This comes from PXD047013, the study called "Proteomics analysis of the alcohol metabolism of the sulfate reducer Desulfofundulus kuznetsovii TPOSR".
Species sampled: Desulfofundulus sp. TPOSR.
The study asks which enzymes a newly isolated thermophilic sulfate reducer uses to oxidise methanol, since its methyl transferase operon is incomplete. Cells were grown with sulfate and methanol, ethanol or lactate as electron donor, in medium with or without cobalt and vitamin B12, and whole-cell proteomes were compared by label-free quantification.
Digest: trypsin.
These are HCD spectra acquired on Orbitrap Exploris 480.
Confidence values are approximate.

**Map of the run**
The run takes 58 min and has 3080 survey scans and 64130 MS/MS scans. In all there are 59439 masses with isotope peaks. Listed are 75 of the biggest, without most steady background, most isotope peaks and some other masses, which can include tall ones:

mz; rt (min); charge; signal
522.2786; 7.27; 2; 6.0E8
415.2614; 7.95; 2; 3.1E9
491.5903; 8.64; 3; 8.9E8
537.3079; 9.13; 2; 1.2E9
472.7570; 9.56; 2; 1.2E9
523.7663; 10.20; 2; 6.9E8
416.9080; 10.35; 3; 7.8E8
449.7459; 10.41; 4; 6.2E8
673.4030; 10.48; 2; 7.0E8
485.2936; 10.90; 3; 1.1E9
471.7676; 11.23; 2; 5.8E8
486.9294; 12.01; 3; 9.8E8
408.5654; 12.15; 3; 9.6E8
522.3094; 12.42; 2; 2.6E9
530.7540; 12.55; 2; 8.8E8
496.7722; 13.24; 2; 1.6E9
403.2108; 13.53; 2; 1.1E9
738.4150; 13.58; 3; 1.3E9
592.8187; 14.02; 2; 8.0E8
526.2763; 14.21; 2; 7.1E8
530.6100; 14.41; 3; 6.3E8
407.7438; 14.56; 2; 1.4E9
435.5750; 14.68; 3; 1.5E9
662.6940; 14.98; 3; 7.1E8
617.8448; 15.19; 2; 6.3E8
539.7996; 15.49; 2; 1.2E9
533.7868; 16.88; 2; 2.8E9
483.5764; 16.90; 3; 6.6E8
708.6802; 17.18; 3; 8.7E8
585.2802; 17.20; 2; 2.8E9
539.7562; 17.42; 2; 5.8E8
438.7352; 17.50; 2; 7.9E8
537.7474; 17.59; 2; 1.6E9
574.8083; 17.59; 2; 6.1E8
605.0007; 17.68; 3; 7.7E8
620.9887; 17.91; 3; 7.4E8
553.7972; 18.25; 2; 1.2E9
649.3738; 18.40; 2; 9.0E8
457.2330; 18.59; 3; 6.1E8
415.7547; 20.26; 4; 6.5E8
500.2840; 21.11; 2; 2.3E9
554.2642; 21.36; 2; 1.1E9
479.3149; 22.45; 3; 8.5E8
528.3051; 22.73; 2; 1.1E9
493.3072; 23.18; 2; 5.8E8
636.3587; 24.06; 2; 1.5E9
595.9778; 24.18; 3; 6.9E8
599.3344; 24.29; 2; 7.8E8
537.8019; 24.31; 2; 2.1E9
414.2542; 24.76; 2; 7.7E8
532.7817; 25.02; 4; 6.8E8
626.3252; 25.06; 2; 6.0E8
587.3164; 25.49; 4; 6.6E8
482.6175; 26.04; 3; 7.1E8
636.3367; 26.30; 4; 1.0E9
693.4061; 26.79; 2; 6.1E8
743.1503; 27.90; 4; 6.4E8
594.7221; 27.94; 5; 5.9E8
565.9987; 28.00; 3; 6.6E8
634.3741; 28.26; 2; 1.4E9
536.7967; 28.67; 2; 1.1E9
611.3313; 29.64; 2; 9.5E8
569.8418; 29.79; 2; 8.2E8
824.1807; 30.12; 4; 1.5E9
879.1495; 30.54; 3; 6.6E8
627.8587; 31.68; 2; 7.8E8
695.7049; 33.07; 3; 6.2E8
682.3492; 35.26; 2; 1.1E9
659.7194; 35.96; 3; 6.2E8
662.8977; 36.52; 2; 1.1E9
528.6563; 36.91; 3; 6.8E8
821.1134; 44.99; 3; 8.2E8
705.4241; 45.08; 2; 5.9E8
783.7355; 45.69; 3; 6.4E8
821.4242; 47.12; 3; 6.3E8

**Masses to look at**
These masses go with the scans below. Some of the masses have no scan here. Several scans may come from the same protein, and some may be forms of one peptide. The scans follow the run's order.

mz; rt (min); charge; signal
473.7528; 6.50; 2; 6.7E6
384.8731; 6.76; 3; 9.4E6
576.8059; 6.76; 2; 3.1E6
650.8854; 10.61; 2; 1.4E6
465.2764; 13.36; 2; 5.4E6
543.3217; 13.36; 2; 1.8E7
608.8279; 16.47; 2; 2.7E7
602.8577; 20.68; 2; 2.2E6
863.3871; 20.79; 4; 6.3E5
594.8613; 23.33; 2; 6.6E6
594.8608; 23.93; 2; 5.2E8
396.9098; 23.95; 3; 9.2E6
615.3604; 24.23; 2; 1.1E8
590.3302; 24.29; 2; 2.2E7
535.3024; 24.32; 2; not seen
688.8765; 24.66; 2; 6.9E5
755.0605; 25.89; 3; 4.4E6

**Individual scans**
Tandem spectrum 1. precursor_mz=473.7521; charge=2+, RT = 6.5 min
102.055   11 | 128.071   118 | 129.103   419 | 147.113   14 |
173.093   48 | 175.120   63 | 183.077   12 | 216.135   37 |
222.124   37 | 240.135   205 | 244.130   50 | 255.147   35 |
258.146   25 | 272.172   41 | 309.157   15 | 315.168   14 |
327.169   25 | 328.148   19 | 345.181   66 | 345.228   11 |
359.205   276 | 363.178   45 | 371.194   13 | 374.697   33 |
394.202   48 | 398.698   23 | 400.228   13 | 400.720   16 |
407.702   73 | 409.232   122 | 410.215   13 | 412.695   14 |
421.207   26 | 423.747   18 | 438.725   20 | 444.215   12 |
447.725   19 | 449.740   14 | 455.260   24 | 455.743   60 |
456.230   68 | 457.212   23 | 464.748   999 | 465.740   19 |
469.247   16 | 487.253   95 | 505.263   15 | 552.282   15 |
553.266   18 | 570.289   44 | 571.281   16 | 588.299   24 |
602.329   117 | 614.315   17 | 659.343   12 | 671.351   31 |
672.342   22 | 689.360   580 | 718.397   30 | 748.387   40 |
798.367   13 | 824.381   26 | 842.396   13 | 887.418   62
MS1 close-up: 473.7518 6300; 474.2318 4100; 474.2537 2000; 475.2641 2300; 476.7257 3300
Candidate: EKSKDSPR
Estimated confidence: 99%
Competing matches: n/a
Source protein: Small ribosomal subunit protein uS4 (rpsD, A0A1M6GAD1, Desulfofundulus thermosubterraneus)
What each peak is:
prec-18^2+: 464.748
y6: 689.360
y3: 359.205
b2-18: 240.135
y7^2+: 409.232
y5: 602.329
b3: 345.181
y1: 175.120
int(KD): 244.130
b5-18: 570.289
y2: 272.172
int(KS): 216.135
y2-17: 255.147
y6-18: 671.351
b2: 258.146
b3-18: 327.169
b5: 588.299
b4-18: 455.260
b3-17: 328.148
y7-17^2+: 400.720
y7-18^2+: 400.228
a1: 102.055

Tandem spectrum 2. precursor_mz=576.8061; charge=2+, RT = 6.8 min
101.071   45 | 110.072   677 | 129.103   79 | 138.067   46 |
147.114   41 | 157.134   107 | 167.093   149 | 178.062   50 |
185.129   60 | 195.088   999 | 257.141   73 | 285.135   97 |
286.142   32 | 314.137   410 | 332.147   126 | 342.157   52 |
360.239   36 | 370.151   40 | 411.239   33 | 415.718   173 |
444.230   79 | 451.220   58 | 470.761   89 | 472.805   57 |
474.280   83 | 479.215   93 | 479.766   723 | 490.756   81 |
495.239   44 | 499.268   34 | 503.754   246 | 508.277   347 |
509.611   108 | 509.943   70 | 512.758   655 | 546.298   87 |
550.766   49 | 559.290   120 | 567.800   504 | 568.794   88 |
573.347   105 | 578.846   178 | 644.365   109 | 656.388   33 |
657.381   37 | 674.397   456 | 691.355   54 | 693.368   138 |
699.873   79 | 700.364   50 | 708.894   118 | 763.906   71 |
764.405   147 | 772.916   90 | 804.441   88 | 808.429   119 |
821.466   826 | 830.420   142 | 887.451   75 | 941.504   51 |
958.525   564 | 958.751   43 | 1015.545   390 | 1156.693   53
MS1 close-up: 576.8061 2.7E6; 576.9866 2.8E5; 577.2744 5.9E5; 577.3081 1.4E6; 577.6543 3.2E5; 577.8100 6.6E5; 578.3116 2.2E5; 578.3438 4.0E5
Candidate: HGHFTVNGRK
Estimated confidence: 99%
Competing matches: n/a
Source protein: Small ribosomal subunit protein uS4 (rpsD, A0A1M6GAD1, Desulfofundulus thermosubterraneus)
What each peak is:
b2: 195.088
y7: 821.466
y8^2+: 479.766
Imm-H: 110.072
y8: 958.525
prec-18^2+: 567.800
y6: 674.397
b3-18: 314.137
y9: 1015.545
y9^2+: 508.277
b9^2+: 503.754
a2: 167.093
b3: 332.147
y5: 573.347
int(HF): 285.135
b4: 479.215
y8-18^2+: 470.761
y7-17: 804.441
y4: 474.280
y1-18: 129.103
int(HF-28): 257.141
a4: 451.220
int(GHF): 342.157
y8-17: 941.504
b9-17^2+: 495.239
y1: 147.114
y3: 360.239
y9-18^2+: 499.268
y6-18: 656.388
y7^2+: 411.239

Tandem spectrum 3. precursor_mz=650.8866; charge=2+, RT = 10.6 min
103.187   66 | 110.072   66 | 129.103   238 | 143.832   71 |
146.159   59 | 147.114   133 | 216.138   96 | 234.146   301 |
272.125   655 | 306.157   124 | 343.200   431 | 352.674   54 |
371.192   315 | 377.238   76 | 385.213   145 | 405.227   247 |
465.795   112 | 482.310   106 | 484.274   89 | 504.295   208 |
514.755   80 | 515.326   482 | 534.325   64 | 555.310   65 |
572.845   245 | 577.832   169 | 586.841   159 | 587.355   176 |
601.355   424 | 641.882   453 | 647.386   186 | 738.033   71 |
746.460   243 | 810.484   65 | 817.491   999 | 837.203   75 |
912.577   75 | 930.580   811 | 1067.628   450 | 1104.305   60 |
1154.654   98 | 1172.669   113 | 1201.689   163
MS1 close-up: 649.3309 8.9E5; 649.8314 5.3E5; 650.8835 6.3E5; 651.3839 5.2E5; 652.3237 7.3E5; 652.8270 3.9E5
Candidate: VGDVIAVREKSK
Estimated confidence: 99%
Competing matches: n/a
Source protein: Small ribosomal subunit protein uS4 (rpsD, A0A1M6GAD1, Desulfofundulus thermosubterraneus)
What each peak is:
y7: 817.491
y8: 930.580
b3: 272.125
y9^2+: 515.326
prec-18^2+: 641.882
b10: 1067.628
a4: 343.200
y11^2+: 601.355
b4: 371.192
y2: 234.146
y10^2+: 572.845
y6: 746.460
a2: 129.103
y5: 647.386
b11^2+: 577.832
y11: 1201.689
y1: 147.114
y8^2+: 465.795
b11: 1154.654
y2-18: 216.138
b5: 484.274
y8-18: 912.577
b6: 555.310
b8: 810.484

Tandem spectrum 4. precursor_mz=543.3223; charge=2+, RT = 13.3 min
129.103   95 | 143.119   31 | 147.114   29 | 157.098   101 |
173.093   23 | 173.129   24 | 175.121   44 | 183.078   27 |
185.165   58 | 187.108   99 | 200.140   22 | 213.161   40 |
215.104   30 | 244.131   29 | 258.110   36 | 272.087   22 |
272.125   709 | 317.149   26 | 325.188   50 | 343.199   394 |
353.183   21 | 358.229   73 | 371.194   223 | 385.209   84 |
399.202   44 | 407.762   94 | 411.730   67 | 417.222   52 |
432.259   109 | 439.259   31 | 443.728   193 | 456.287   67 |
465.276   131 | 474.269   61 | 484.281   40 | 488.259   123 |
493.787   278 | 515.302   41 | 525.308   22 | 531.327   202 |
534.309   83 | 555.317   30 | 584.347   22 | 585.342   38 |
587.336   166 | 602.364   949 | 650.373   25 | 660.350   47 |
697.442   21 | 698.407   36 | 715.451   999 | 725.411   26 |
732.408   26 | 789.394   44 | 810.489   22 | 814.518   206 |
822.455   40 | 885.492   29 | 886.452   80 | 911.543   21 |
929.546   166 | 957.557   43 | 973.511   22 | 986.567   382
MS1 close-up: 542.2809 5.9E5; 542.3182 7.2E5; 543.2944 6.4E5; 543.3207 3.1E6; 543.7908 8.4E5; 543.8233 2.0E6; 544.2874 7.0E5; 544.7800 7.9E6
Compared with scan 3, this peptide measures about 215.13 Da lighter. Recurring here: scan 3's b3, b4, b5, b6, b8 and y1. Shifted by that mass, divided by the ion's charge: that scan's y5 to 432.259 (y3 here), y6 to 531.327 (y4 here), y7 to 602.364 (y5 here), y8 to 715.451 (y6 here), y8^2+ to 358.229 (y6^2+ here).
Candidate: VGDVIAVREK
Estimated confidence: 99%
Competing matches: n/a
Source protein: Small ribosomal subunit protein uS4 (rpsD, A0A1M6GAD1, Desulfofundulus thermosubterraneus)
What each peak is:
y6: 715.451
y5: 602.364
b3: 272.125
a4: 343.199
y9: 986.567
y9^2+: 493.787
b4: 371.194
y7: 814.518
y4: 531.327
y8: 929.546
y8^2+: 465.276
y3: 432.259
b2: 157.098
int(DV-28): 187.108
a2: 129.103
y7^2+: 407.762
int(GDVI): 385.209
y6^2+: 358.229
a5: 456.287
int(VI-28): 185.165
b5: 484.281
int(VI): 213.161
y5-17: 585.342
int(DV): 215.104
b6: 555.317
a3: 244.131
y1: 147.114
b8: 810.489
y8-18: 911.543
y6-18: 697.442
b4-18: 353.183

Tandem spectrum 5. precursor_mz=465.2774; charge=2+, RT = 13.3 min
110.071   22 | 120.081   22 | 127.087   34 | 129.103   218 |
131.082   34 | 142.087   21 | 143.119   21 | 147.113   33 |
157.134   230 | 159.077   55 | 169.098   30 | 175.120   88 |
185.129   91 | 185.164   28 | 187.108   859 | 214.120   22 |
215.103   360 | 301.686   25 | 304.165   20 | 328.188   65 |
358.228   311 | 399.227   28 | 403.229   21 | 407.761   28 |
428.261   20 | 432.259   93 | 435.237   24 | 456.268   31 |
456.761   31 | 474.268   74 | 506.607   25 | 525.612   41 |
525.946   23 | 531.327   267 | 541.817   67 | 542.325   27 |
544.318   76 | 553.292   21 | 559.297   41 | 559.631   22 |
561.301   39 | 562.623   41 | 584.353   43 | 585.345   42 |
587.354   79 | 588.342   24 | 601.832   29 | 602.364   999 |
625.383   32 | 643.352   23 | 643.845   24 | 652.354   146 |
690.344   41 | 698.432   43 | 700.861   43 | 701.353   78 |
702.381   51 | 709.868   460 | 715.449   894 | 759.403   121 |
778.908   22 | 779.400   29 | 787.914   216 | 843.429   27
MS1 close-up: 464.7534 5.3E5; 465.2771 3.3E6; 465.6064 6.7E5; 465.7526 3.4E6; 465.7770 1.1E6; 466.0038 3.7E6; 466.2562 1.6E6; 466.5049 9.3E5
Relative to scan 4, this peptide measures about 156.09 Da lighter. The two peak together, so the shorter may have broken off the longer in the ion source. The peaks in common include that scan's y1, y3, y4, y5, y6, y6^2+ and y7^2+. Moved by the same mass: scan 4's b4 to 215.103 (b2 here), b5 to 328.188 (b3 here), b6 to 399.227 (b4 here).
Candidate: DVIAVREK
Estimated confidence: 99%
Competing matches: n/a
Source protein: Small ribosomal subunit protein uS4 (rpsD, A0A1M6GAD1, Desulfofundulus thermosubterraneus)
What each peak is:
y5: 602.364
y6: 715.449
a2: 187.108
b2: 215.103
y6^2+: 358.228
y4: 531.327
int(IA-28): 157.134
y1-18: 129.103
y3: 432.259
int(IA): 185.129
b3: 328.188
y5-18: 584.353
y1: 147.113
prec-17^2+: 456.761
prec-18^2+: 456.268
b4: 399.227
y7^2+: 407.761
y5^2+: 301.686

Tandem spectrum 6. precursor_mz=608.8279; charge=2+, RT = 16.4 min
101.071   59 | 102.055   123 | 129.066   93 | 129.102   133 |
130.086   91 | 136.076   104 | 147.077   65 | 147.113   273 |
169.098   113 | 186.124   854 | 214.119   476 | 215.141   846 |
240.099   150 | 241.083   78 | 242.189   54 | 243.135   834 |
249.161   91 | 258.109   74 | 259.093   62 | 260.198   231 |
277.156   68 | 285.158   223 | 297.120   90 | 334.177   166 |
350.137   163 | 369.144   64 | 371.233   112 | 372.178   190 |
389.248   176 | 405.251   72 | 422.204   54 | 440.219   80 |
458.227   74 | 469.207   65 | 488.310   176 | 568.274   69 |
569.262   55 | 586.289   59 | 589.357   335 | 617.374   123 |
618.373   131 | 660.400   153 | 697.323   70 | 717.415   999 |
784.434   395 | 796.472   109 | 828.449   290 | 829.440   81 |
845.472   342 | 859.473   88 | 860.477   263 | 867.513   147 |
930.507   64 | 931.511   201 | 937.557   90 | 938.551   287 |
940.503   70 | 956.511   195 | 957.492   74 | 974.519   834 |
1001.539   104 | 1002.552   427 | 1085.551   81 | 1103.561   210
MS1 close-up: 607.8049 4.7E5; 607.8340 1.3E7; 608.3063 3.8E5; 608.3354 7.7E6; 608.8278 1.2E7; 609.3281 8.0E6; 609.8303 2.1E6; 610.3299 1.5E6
Candidate: LEEQGATVEIK
Estimated confidence: 99%
Competing matches: n/a
Source protein: Large ribosomal subunit protein bL12 (rplL, A0A1M6LZB9, Desulfofundulus thermosubterraneus)
What each peak is:
y7: 717.415
a2: 215.141
b2: 243.135
y9: 974.519
y8: 845.472
y5: 589.357
y8-17: 828.449
y1: 147.113
y2: 260.198
y10: 1103.561
y9-18: 956.511
b3: 372.178
y4: 488.310
y6: 660.400
int(EQ-18): 240.099
y1-18: 129.102
Imm-E: 102.055
y3-18: 371.233
int(GA): 129.066
y1-17: 130.086
y10-18: 1085.551
int(EE-18): 241.083
int(EQ): 258.109
y9-17: 957.492
int(EE): 259.093
Imm-Q: 101.071
y2-18: 242.189

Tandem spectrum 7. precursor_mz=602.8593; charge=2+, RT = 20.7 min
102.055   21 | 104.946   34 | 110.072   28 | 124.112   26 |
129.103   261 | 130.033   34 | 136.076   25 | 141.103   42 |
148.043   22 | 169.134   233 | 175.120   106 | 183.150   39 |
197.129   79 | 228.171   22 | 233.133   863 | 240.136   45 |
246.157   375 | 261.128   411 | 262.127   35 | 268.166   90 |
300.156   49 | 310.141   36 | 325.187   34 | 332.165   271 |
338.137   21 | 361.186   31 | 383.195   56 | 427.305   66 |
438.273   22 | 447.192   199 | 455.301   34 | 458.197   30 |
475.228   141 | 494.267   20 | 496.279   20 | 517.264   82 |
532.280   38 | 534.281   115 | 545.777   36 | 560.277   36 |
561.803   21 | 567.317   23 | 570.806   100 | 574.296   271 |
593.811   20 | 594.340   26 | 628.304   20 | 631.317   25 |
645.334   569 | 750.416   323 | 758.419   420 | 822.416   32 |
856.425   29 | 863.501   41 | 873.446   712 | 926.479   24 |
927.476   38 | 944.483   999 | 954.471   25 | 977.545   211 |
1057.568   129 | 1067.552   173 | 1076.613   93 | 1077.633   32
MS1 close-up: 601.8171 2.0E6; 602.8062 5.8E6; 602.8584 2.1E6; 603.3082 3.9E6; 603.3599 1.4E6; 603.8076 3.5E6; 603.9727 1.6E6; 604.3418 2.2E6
Candidate: KVNIP[Oxidation]SYLVR
Estimated confidence: 35%
Competing matches: other (65%)
Source protein: Small ribosomal subunit protein uS4 (rpsD, A0A1M6GAD1, Desulfofundulus thermosubterraneus), if the peptide is right
What each peak is:
y6: 750.416
y8: 977.545
y1: 175.120
y9: 1076.613
a4: 427.305
y7: 863.501
b4: 455.301
b3-17: 325.187
prec-17^2+: 594.340
Imm-Y: 136.076
b2: 228.171
b4-17: 438.273

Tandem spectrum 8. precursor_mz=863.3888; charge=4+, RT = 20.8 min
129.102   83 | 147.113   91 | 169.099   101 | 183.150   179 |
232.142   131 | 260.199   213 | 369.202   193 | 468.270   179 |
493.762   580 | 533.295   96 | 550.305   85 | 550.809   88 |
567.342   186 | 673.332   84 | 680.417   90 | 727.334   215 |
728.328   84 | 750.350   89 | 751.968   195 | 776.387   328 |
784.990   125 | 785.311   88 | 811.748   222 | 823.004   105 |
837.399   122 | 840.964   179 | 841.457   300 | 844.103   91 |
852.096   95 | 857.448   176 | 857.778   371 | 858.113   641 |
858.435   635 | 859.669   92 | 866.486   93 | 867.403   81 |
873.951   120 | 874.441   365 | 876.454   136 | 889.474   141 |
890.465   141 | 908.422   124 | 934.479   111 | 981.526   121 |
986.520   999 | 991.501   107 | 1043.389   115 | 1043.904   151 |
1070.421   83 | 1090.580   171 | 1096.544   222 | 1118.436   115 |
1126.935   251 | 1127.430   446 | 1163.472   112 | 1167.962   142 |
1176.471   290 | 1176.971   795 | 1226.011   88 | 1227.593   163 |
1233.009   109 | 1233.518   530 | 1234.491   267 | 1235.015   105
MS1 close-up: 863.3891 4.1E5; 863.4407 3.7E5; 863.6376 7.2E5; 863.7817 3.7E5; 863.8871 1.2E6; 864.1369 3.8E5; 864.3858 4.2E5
Candidate: not identified

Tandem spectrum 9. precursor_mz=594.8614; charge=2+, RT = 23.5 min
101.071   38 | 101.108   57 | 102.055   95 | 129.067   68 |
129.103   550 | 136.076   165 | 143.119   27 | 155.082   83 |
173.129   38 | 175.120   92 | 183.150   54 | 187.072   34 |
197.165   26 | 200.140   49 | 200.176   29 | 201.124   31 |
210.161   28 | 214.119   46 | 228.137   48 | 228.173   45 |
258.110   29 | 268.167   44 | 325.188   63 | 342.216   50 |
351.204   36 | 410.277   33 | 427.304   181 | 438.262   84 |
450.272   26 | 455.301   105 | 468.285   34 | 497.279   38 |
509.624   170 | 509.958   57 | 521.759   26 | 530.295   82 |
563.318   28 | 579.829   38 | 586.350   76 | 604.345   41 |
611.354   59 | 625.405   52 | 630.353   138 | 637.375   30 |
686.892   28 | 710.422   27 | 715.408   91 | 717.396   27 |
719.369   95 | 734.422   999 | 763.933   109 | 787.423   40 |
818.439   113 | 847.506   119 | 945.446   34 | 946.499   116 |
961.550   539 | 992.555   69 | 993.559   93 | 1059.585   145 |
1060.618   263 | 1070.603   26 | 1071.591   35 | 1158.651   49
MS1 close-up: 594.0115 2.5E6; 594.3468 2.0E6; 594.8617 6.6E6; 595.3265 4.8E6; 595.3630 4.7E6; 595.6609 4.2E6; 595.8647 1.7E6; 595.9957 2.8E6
Candidate: KVNIPSYLVR
Estimated confidence: 99%
Competing matches: n/a
Source protein: Small ribosomal subunit protein uS4 (rpsD, A0A1M6GAD1, Desulfofundulus thermosubterraneus)
What each peak is:
y6: 734.422
y8: 961.550
y9: 1060.618
a4: 427.304
Imm-Y: 136.076
y7: 847.506
b4: 455.301
y1: 175.120
prec-17^2+: 586.350
b3-17: 325.188
a1: 101.108
b3: 342.216
int(NI-28): 200.140
int(NI): 228.137
int(VN): 214.119
b2: 228.173
b5-17^2+: 268.167
y5: 637.375
a2: 200.176
b2-18: 210.161
y6-17: 717.396
Likely also present: IKGVNIYPGQVDHVLK [z=3] - y5 611.354, b6 625.405, y6 710.422, y9 992.555, b10 1070.603

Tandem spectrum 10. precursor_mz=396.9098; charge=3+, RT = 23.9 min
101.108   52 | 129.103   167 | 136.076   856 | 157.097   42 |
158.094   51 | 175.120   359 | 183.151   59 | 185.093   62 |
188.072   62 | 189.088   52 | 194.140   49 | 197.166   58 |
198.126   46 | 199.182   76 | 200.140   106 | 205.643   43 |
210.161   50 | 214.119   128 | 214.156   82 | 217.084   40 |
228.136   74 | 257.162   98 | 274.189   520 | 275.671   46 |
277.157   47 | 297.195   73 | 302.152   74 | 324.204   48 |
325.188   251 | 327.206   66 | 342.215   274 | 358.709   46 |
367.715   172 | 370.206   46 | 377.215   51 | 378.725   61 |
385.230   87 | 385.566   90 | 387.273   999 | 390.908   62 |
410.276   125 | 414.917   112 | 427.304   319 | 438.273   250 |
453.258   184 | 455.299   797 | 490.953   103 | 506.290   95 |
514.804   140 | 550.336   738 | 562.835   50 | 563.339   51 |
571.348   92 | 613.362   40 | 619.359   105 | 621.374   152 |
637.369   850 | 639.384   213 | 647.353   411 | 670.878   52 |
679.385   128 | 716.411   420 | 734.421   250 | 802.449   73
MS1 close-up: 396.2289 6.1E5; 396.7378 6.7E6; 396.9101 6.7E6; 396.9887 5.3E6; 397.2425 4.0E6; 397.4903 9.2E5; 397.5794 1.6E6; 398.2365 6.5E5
Same neutral mass as scan 9, in a different charge state and at about the same time. Recurring here: that scan's b3, b4, y1, y5 and y6.
Candidate: KVNIPSYLVR
Estimated confidence: 99%
Competing matches: n/a
Source protein: Small ribosomal subunit protein uS4 (rpsD, A0A1M6GAD1, Desulfofundulus thermosubterraneus)
What each peak is:
y3: 387.273
Imm-Y: 136.076
y5: 637.369
b4: 455.299
y4: 550.336
y2: 274.189
y6-18: 716.411
y1: 175.120
a4: 427.304
b3: 342.215
b3-17: 325.188
y6: 734.421
b4-17: 438.273
b6: 639.384
y6^2+: 367.715
b6-18: 621.374
int(VN): 214.119
int(NI-28): 200.140
y5-18: 619.359
y2-17: 257.162
int(NI): 228.136
b7: 802.449
int(VNI): 327.206
prec-18^3+: 390.908
int(PS): 185.093
a1: 101.108
y1-17: 158.094
b2-18: 210.161
y3^2+: 194.140
b3-18: 324.204
int(YL): 277.157
y6-18^2+: 358.709
y4^2+: 275.671
int(PS-28): 157.097

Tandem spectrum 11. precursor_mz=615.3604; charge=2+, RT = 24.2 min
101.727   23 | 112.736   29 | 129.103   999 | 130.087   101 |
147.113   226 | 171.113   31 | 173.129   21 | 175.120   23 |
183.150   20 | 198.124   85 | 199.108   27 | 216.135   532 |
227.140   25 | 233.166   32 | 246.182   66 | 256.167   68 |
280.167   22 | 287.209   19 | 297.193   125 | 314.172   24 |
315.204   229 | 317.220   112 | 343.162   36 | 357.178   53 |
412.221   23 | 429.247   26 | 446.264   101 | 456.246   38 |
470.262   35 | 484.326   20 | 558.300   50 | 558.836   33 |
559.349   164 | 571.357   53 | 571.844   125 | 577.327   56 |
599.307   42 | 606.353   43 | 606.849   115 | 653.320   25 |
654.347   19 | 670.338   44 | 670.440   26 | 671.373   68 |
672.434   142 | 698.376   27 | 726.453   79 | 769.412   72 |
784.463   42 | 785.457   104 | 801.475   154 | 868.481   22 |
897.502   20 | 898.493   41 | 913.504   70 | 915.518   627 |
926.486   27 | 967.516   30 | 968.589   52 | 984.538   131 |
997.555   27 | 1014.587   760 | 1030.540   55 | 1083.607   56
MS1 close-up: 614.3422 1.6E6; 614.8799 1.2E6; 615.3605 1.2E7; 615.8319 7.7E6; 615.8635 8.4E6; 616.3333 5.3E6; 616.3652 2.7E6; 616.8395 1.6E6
Candidate: SKVNEILEAVK
Estimated confidence: 99%
Competing matches: n/a
Source protein: Large ribosomal subunit protein bL12 (rplL, A0A1M6LZB9, Desulfofundulus thermosubterraneus)
What each peak is:
y1-18: 129.103
y9: 1014.587
y8: 915.518
b2: 216.135
b3: 315.204
y1: 147.113
y5: 559.349
y7: 801.475
y6: 672.434
b9: 984.538
y10^2+: 571.844
b3-18: 297.193
prec-17^2+: 606.849
y3: 317.220
y1-17: 130.087
y4: 446.264
b2-18: 198.124
b8: 913.504
b6: 671.373
y2: 246.182
b10: 1083.607
int(NEI): 357.178
prec-18^2+: 606.353
b7: 784.463
y8-17: 898.493
int(VNEI): 456.246
int(VNE): 343.162
int(NEIL): 470.262
int(AV): 171.113
b9-17: 967.516
b2-17: 199.108
y9-17: 997.555
b4: 429.247
int(LEA): 314.172
b4-17: 412.221
y8-18: 897.502
a3: 287.209
b6-17: 654.347

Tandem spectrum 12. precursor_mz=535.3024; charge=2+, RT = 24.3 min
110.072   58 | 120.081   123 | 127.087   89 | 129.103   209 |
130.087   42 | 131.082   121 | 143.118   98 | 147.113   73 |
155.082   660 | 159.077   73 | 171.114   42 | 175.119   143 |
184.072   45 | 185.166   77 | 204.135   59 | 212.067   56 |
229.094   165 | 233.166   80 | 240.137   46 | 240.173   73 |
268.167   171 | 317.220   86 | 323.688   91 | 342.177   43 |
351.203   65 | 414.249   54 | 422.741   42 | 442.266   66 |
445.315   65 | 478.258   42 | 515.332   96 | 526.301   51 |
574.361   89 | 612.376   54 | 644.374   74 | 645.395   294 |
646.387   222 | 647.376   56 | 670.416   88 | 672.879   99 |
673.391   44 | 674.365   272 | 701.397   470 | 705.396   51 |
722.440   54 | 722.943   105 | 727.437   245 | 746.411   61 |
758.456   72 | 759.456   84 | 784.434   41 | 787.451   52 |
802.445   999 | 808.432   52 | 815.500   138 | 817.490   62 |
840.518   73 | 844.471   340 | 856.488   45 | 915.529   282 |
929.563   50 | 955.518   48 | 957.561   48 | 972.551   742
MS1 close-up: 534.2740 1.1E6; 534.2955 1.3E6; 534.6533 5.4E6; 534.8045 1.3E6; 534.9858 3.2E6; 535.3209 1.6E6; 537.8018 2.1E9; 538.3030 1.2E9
Candidate: PGITGENLLR
Estimated confidence: 90%
Competing matches: n/a
Source protein: Small ribosomal subunit protein uS4 (rpsD, A0A1M6GAD1, Desulfofundulus thermosubterraneus)
What each peak is:
y7: 802.445
y9: 972.551
b2: 155.082
y6: 701.397
y8: 915.529
b3: 268.167
y1: 175.119
int(TG-28): 131.082
int(GI-28): 143.118
y4: 515.332
a2: 127.087
y5: 644.374
a3: 240.173
int(TG): 159.077
y6^2+: 351.203
prec-18^2+: 526.301
y9-17: 955.518
int(GI): 171.114
y7-18: 784.434

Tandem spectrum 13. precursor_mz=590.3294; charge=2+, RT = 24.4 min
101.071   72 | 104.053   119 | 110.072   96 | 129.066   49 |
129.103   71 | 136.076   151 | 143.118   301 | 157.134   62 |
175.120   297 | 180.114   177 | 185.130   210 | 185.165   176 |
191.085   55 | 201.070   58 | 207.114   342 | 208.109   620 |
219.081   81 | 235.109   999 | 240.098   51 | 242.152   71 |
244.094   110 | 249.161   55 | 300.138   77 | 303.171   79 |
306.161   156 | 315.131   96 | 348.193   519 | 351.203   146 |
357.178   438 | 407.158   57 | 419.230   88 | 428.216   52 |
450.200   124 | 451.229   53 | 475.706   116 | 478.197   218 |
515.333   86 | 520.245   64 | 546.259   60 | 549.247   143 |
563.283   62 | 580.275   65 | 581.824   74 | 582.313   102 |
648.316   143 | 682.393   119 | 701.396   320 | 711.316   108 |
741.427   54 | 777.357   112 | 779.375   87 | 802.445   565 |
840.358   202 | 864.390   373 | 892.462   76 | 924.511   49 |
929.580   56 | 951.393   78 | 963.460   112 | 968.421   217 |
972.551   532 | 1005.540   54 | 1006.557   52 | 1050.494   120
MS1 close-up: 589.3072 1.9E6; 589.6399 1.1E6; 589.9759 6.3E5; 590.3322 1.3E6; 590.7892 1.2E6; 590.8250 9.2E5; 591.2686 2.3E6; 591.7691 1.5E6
Candidate: no confident match

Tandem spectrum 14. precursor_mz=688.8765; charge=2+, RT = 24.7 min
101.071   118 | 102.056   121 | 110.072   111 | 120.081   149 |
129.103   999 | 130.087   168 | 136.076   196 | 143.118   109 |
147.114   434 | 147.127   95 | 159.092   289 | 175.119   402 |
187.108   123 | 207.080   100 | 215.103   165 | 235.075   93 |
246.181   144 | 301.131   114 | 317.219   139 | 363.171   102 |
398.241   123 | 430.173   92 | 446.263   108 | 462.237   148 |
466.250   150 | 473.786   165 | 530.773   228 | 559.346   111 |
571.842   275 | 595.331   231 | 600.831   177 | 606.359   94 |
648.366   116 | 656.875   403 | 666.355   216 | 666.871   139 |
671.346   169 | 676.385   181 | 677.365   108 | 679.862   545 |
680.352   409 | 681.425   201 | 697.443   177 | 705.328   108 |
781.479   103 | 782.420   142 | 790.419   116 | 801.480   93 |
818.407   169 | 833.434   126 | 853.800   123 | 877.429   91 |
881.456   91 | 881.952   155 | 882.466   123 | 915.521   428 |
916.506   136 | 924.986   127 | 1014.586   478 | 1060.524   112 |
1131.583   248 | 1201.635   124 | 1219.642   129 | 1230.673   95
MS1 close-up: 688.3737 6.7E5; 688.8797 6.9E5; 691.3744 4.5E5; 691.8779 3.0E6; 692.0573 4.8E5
Relative to scan 11, this peptide measures about 147.03 Da heavier. The peaks in common include scan 11's y2, y3, y4, y5, y7, y8, y9 and y10^2+. Shifted by that mass: that scan's b2 to 363.171 (b3 here), b3 to 462.237 (b4 here), b6 to 818.407 (b7 here), b8 to 1060.524 (b9 here), b9 to 1131.583 (b10 here).
Candidate: M[Oxidation]SKVNEILEAVK
Estimated confidence: 99%
Competing matches: n/a
Source protein: Large ribosomal subunit protein bL12 (rplL, A0A1M6LZB9, Desulfofundulus thermosubterraneus)
What each peak is:
y1-18: 129.103
prec-18^2+: 679.862
y9: 1014.586
y1: 147.114
y8: 915.521
prec-17^2+: 680.352
prec-64^2+: 656.875
y10^2+: 571.842
b10: 1131.583
b9^2+: 530.773
b7: 818.407
y1-17: 130.087
b8^2+: 466.250
b4: 462.237
y2: 246.181
y3: 317.219
b4-64: 398.241
Imm-E: 102.056
a7: 790.419
b9: 1060.524
y5: 559.346
b6: 705.328
y4: 446.263
b3: 363.171
a2: 207.080
y11-18^2+: 606.359
b2: 235.075
y7: 801.480

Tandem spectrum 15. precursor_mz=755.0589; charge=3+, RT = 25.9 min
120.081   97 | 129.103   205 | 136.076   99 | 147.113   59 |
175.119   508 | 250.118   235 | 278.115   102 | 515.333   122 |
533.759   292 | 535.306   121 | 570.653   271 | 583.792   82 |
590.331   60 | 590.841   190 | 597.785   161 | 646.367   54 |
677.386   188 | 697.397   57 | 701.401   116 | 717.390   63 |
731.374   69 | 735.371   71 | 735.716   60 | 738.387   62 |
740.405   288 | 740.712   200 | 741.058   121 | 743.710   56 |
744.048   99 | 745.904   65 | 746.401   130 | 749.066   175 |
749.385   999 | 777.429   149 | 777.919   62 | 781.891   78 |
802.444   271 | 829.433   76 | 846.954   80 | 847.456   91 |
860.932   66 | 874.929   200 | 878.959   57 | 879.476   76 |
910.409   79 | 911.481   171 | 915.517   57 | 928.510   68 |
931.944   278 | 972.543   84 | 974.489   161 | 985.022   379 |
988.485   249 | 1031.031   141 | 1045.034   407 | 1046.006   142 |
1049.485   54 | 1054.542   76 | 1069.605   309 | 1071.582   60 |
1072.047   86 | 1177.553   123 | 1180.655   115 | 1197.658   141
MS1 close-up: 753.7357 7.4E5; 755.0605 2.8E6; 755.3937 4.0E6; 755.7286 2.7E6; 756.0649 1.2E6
Compared with scan 12, this peptide measures about 1193.56 Da heavier. The peaks in common include scan 12's y1, y4, y6, y7, y8 and y9.
Candidate: NYFERAERQPGITGENLLR
Estimated confidence: 99%
Competing matches: n/a
Source protein: Small ribosomal subunit protein uS4 (rpsD, A0A1M6GAD1, Desulfofundulus thermosubterraneus)
What each peak is:
prec-17^3+: 749.385
y1: 175.119
b18^2+: 1045.034
y17-17^2+: 985.022
y10: 1069.605
b8^2+: 533.759
b16^2+: 931.944
y7: 802.444
b17^2+: 988.485
a2: 250.118
b15^2+: 874.929
y12^2+: 677.386
prec-18^3+: 749.066
y16-17^2+: 911.481
b9^2+: 597.785
y14^2+: 777.429
y11: 1197.658
b9-17: 1177.553
y4: 515.333
y10^2+: 535.306
y6: 701.401
b2: 278.115
Imm-Y: 136.076
Imm-F: 120.081
y15-17^2+ isotope: 847.456
y9: 972.543
y15-17^2+: 846.954
b7: 910.409
b13^2+: 781.891
b12^2+: 731.374
y11-18^2+: 590.331
y8: 915.517
b8-17: 1049.485

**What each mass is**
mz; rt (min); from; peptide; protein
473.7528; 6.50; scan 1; EKSKDSPR; rpsD
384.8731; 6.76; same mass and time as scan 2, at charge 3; HGHFTVNGRK; rpsD
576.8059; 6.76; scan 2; HGHFTVNGRK; rpsD
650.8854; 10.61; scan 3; VGDVIAVREKSK; rpsD
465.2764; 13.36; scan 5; DVIAVREK; rpsD
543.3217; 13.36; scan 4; VGDVIAVREK; rpsD
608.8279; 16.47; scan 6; LEEQGATVEIK; rplL
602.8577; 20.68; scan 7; KVNIP[Oxidation]SYLVR (only a guess); rpsD, if the peptide is right
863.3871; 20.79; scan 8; unknown; -
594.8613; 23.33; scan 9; KVNIPSYLVR; rpsD
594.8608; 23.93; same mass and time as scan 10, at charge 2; KVNIPSYLVR; rpsD
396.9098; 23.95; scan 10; KVNIPSYLVR; rpsD
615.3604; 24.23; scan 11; SKVNEILEAVK; rplL
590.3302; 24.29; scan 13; unknown; -
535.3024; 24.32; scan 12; PGITGENLLR; rpsD
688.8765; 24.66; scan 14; M[Oxidation]SKVNEILEAVK; rplL
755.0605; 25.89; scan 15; NYFERAERQPGITGENLLR; rpsD

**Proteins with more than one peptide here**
- Scans 1, 2, 3, 4, 5, 9, 10, 12 and 15: 8 peptides of Small ribosomal subunit protein uS4 (rpsD, A0A1M6GAD1, Desulfofundulus thermosubterraneus). These scans cover residues 76-94 and 122-156 of its 208 residues. Scan 7 may belong here too.
- Scans 6, 11 and 14: 3 peptides of Large ribosomal subunit protein bL12 (rplL, A0A1M6LZB9, Desulfofundulus thermosubterraneus). These scans cover residues 1-12 and 118-128 of its 128 residues.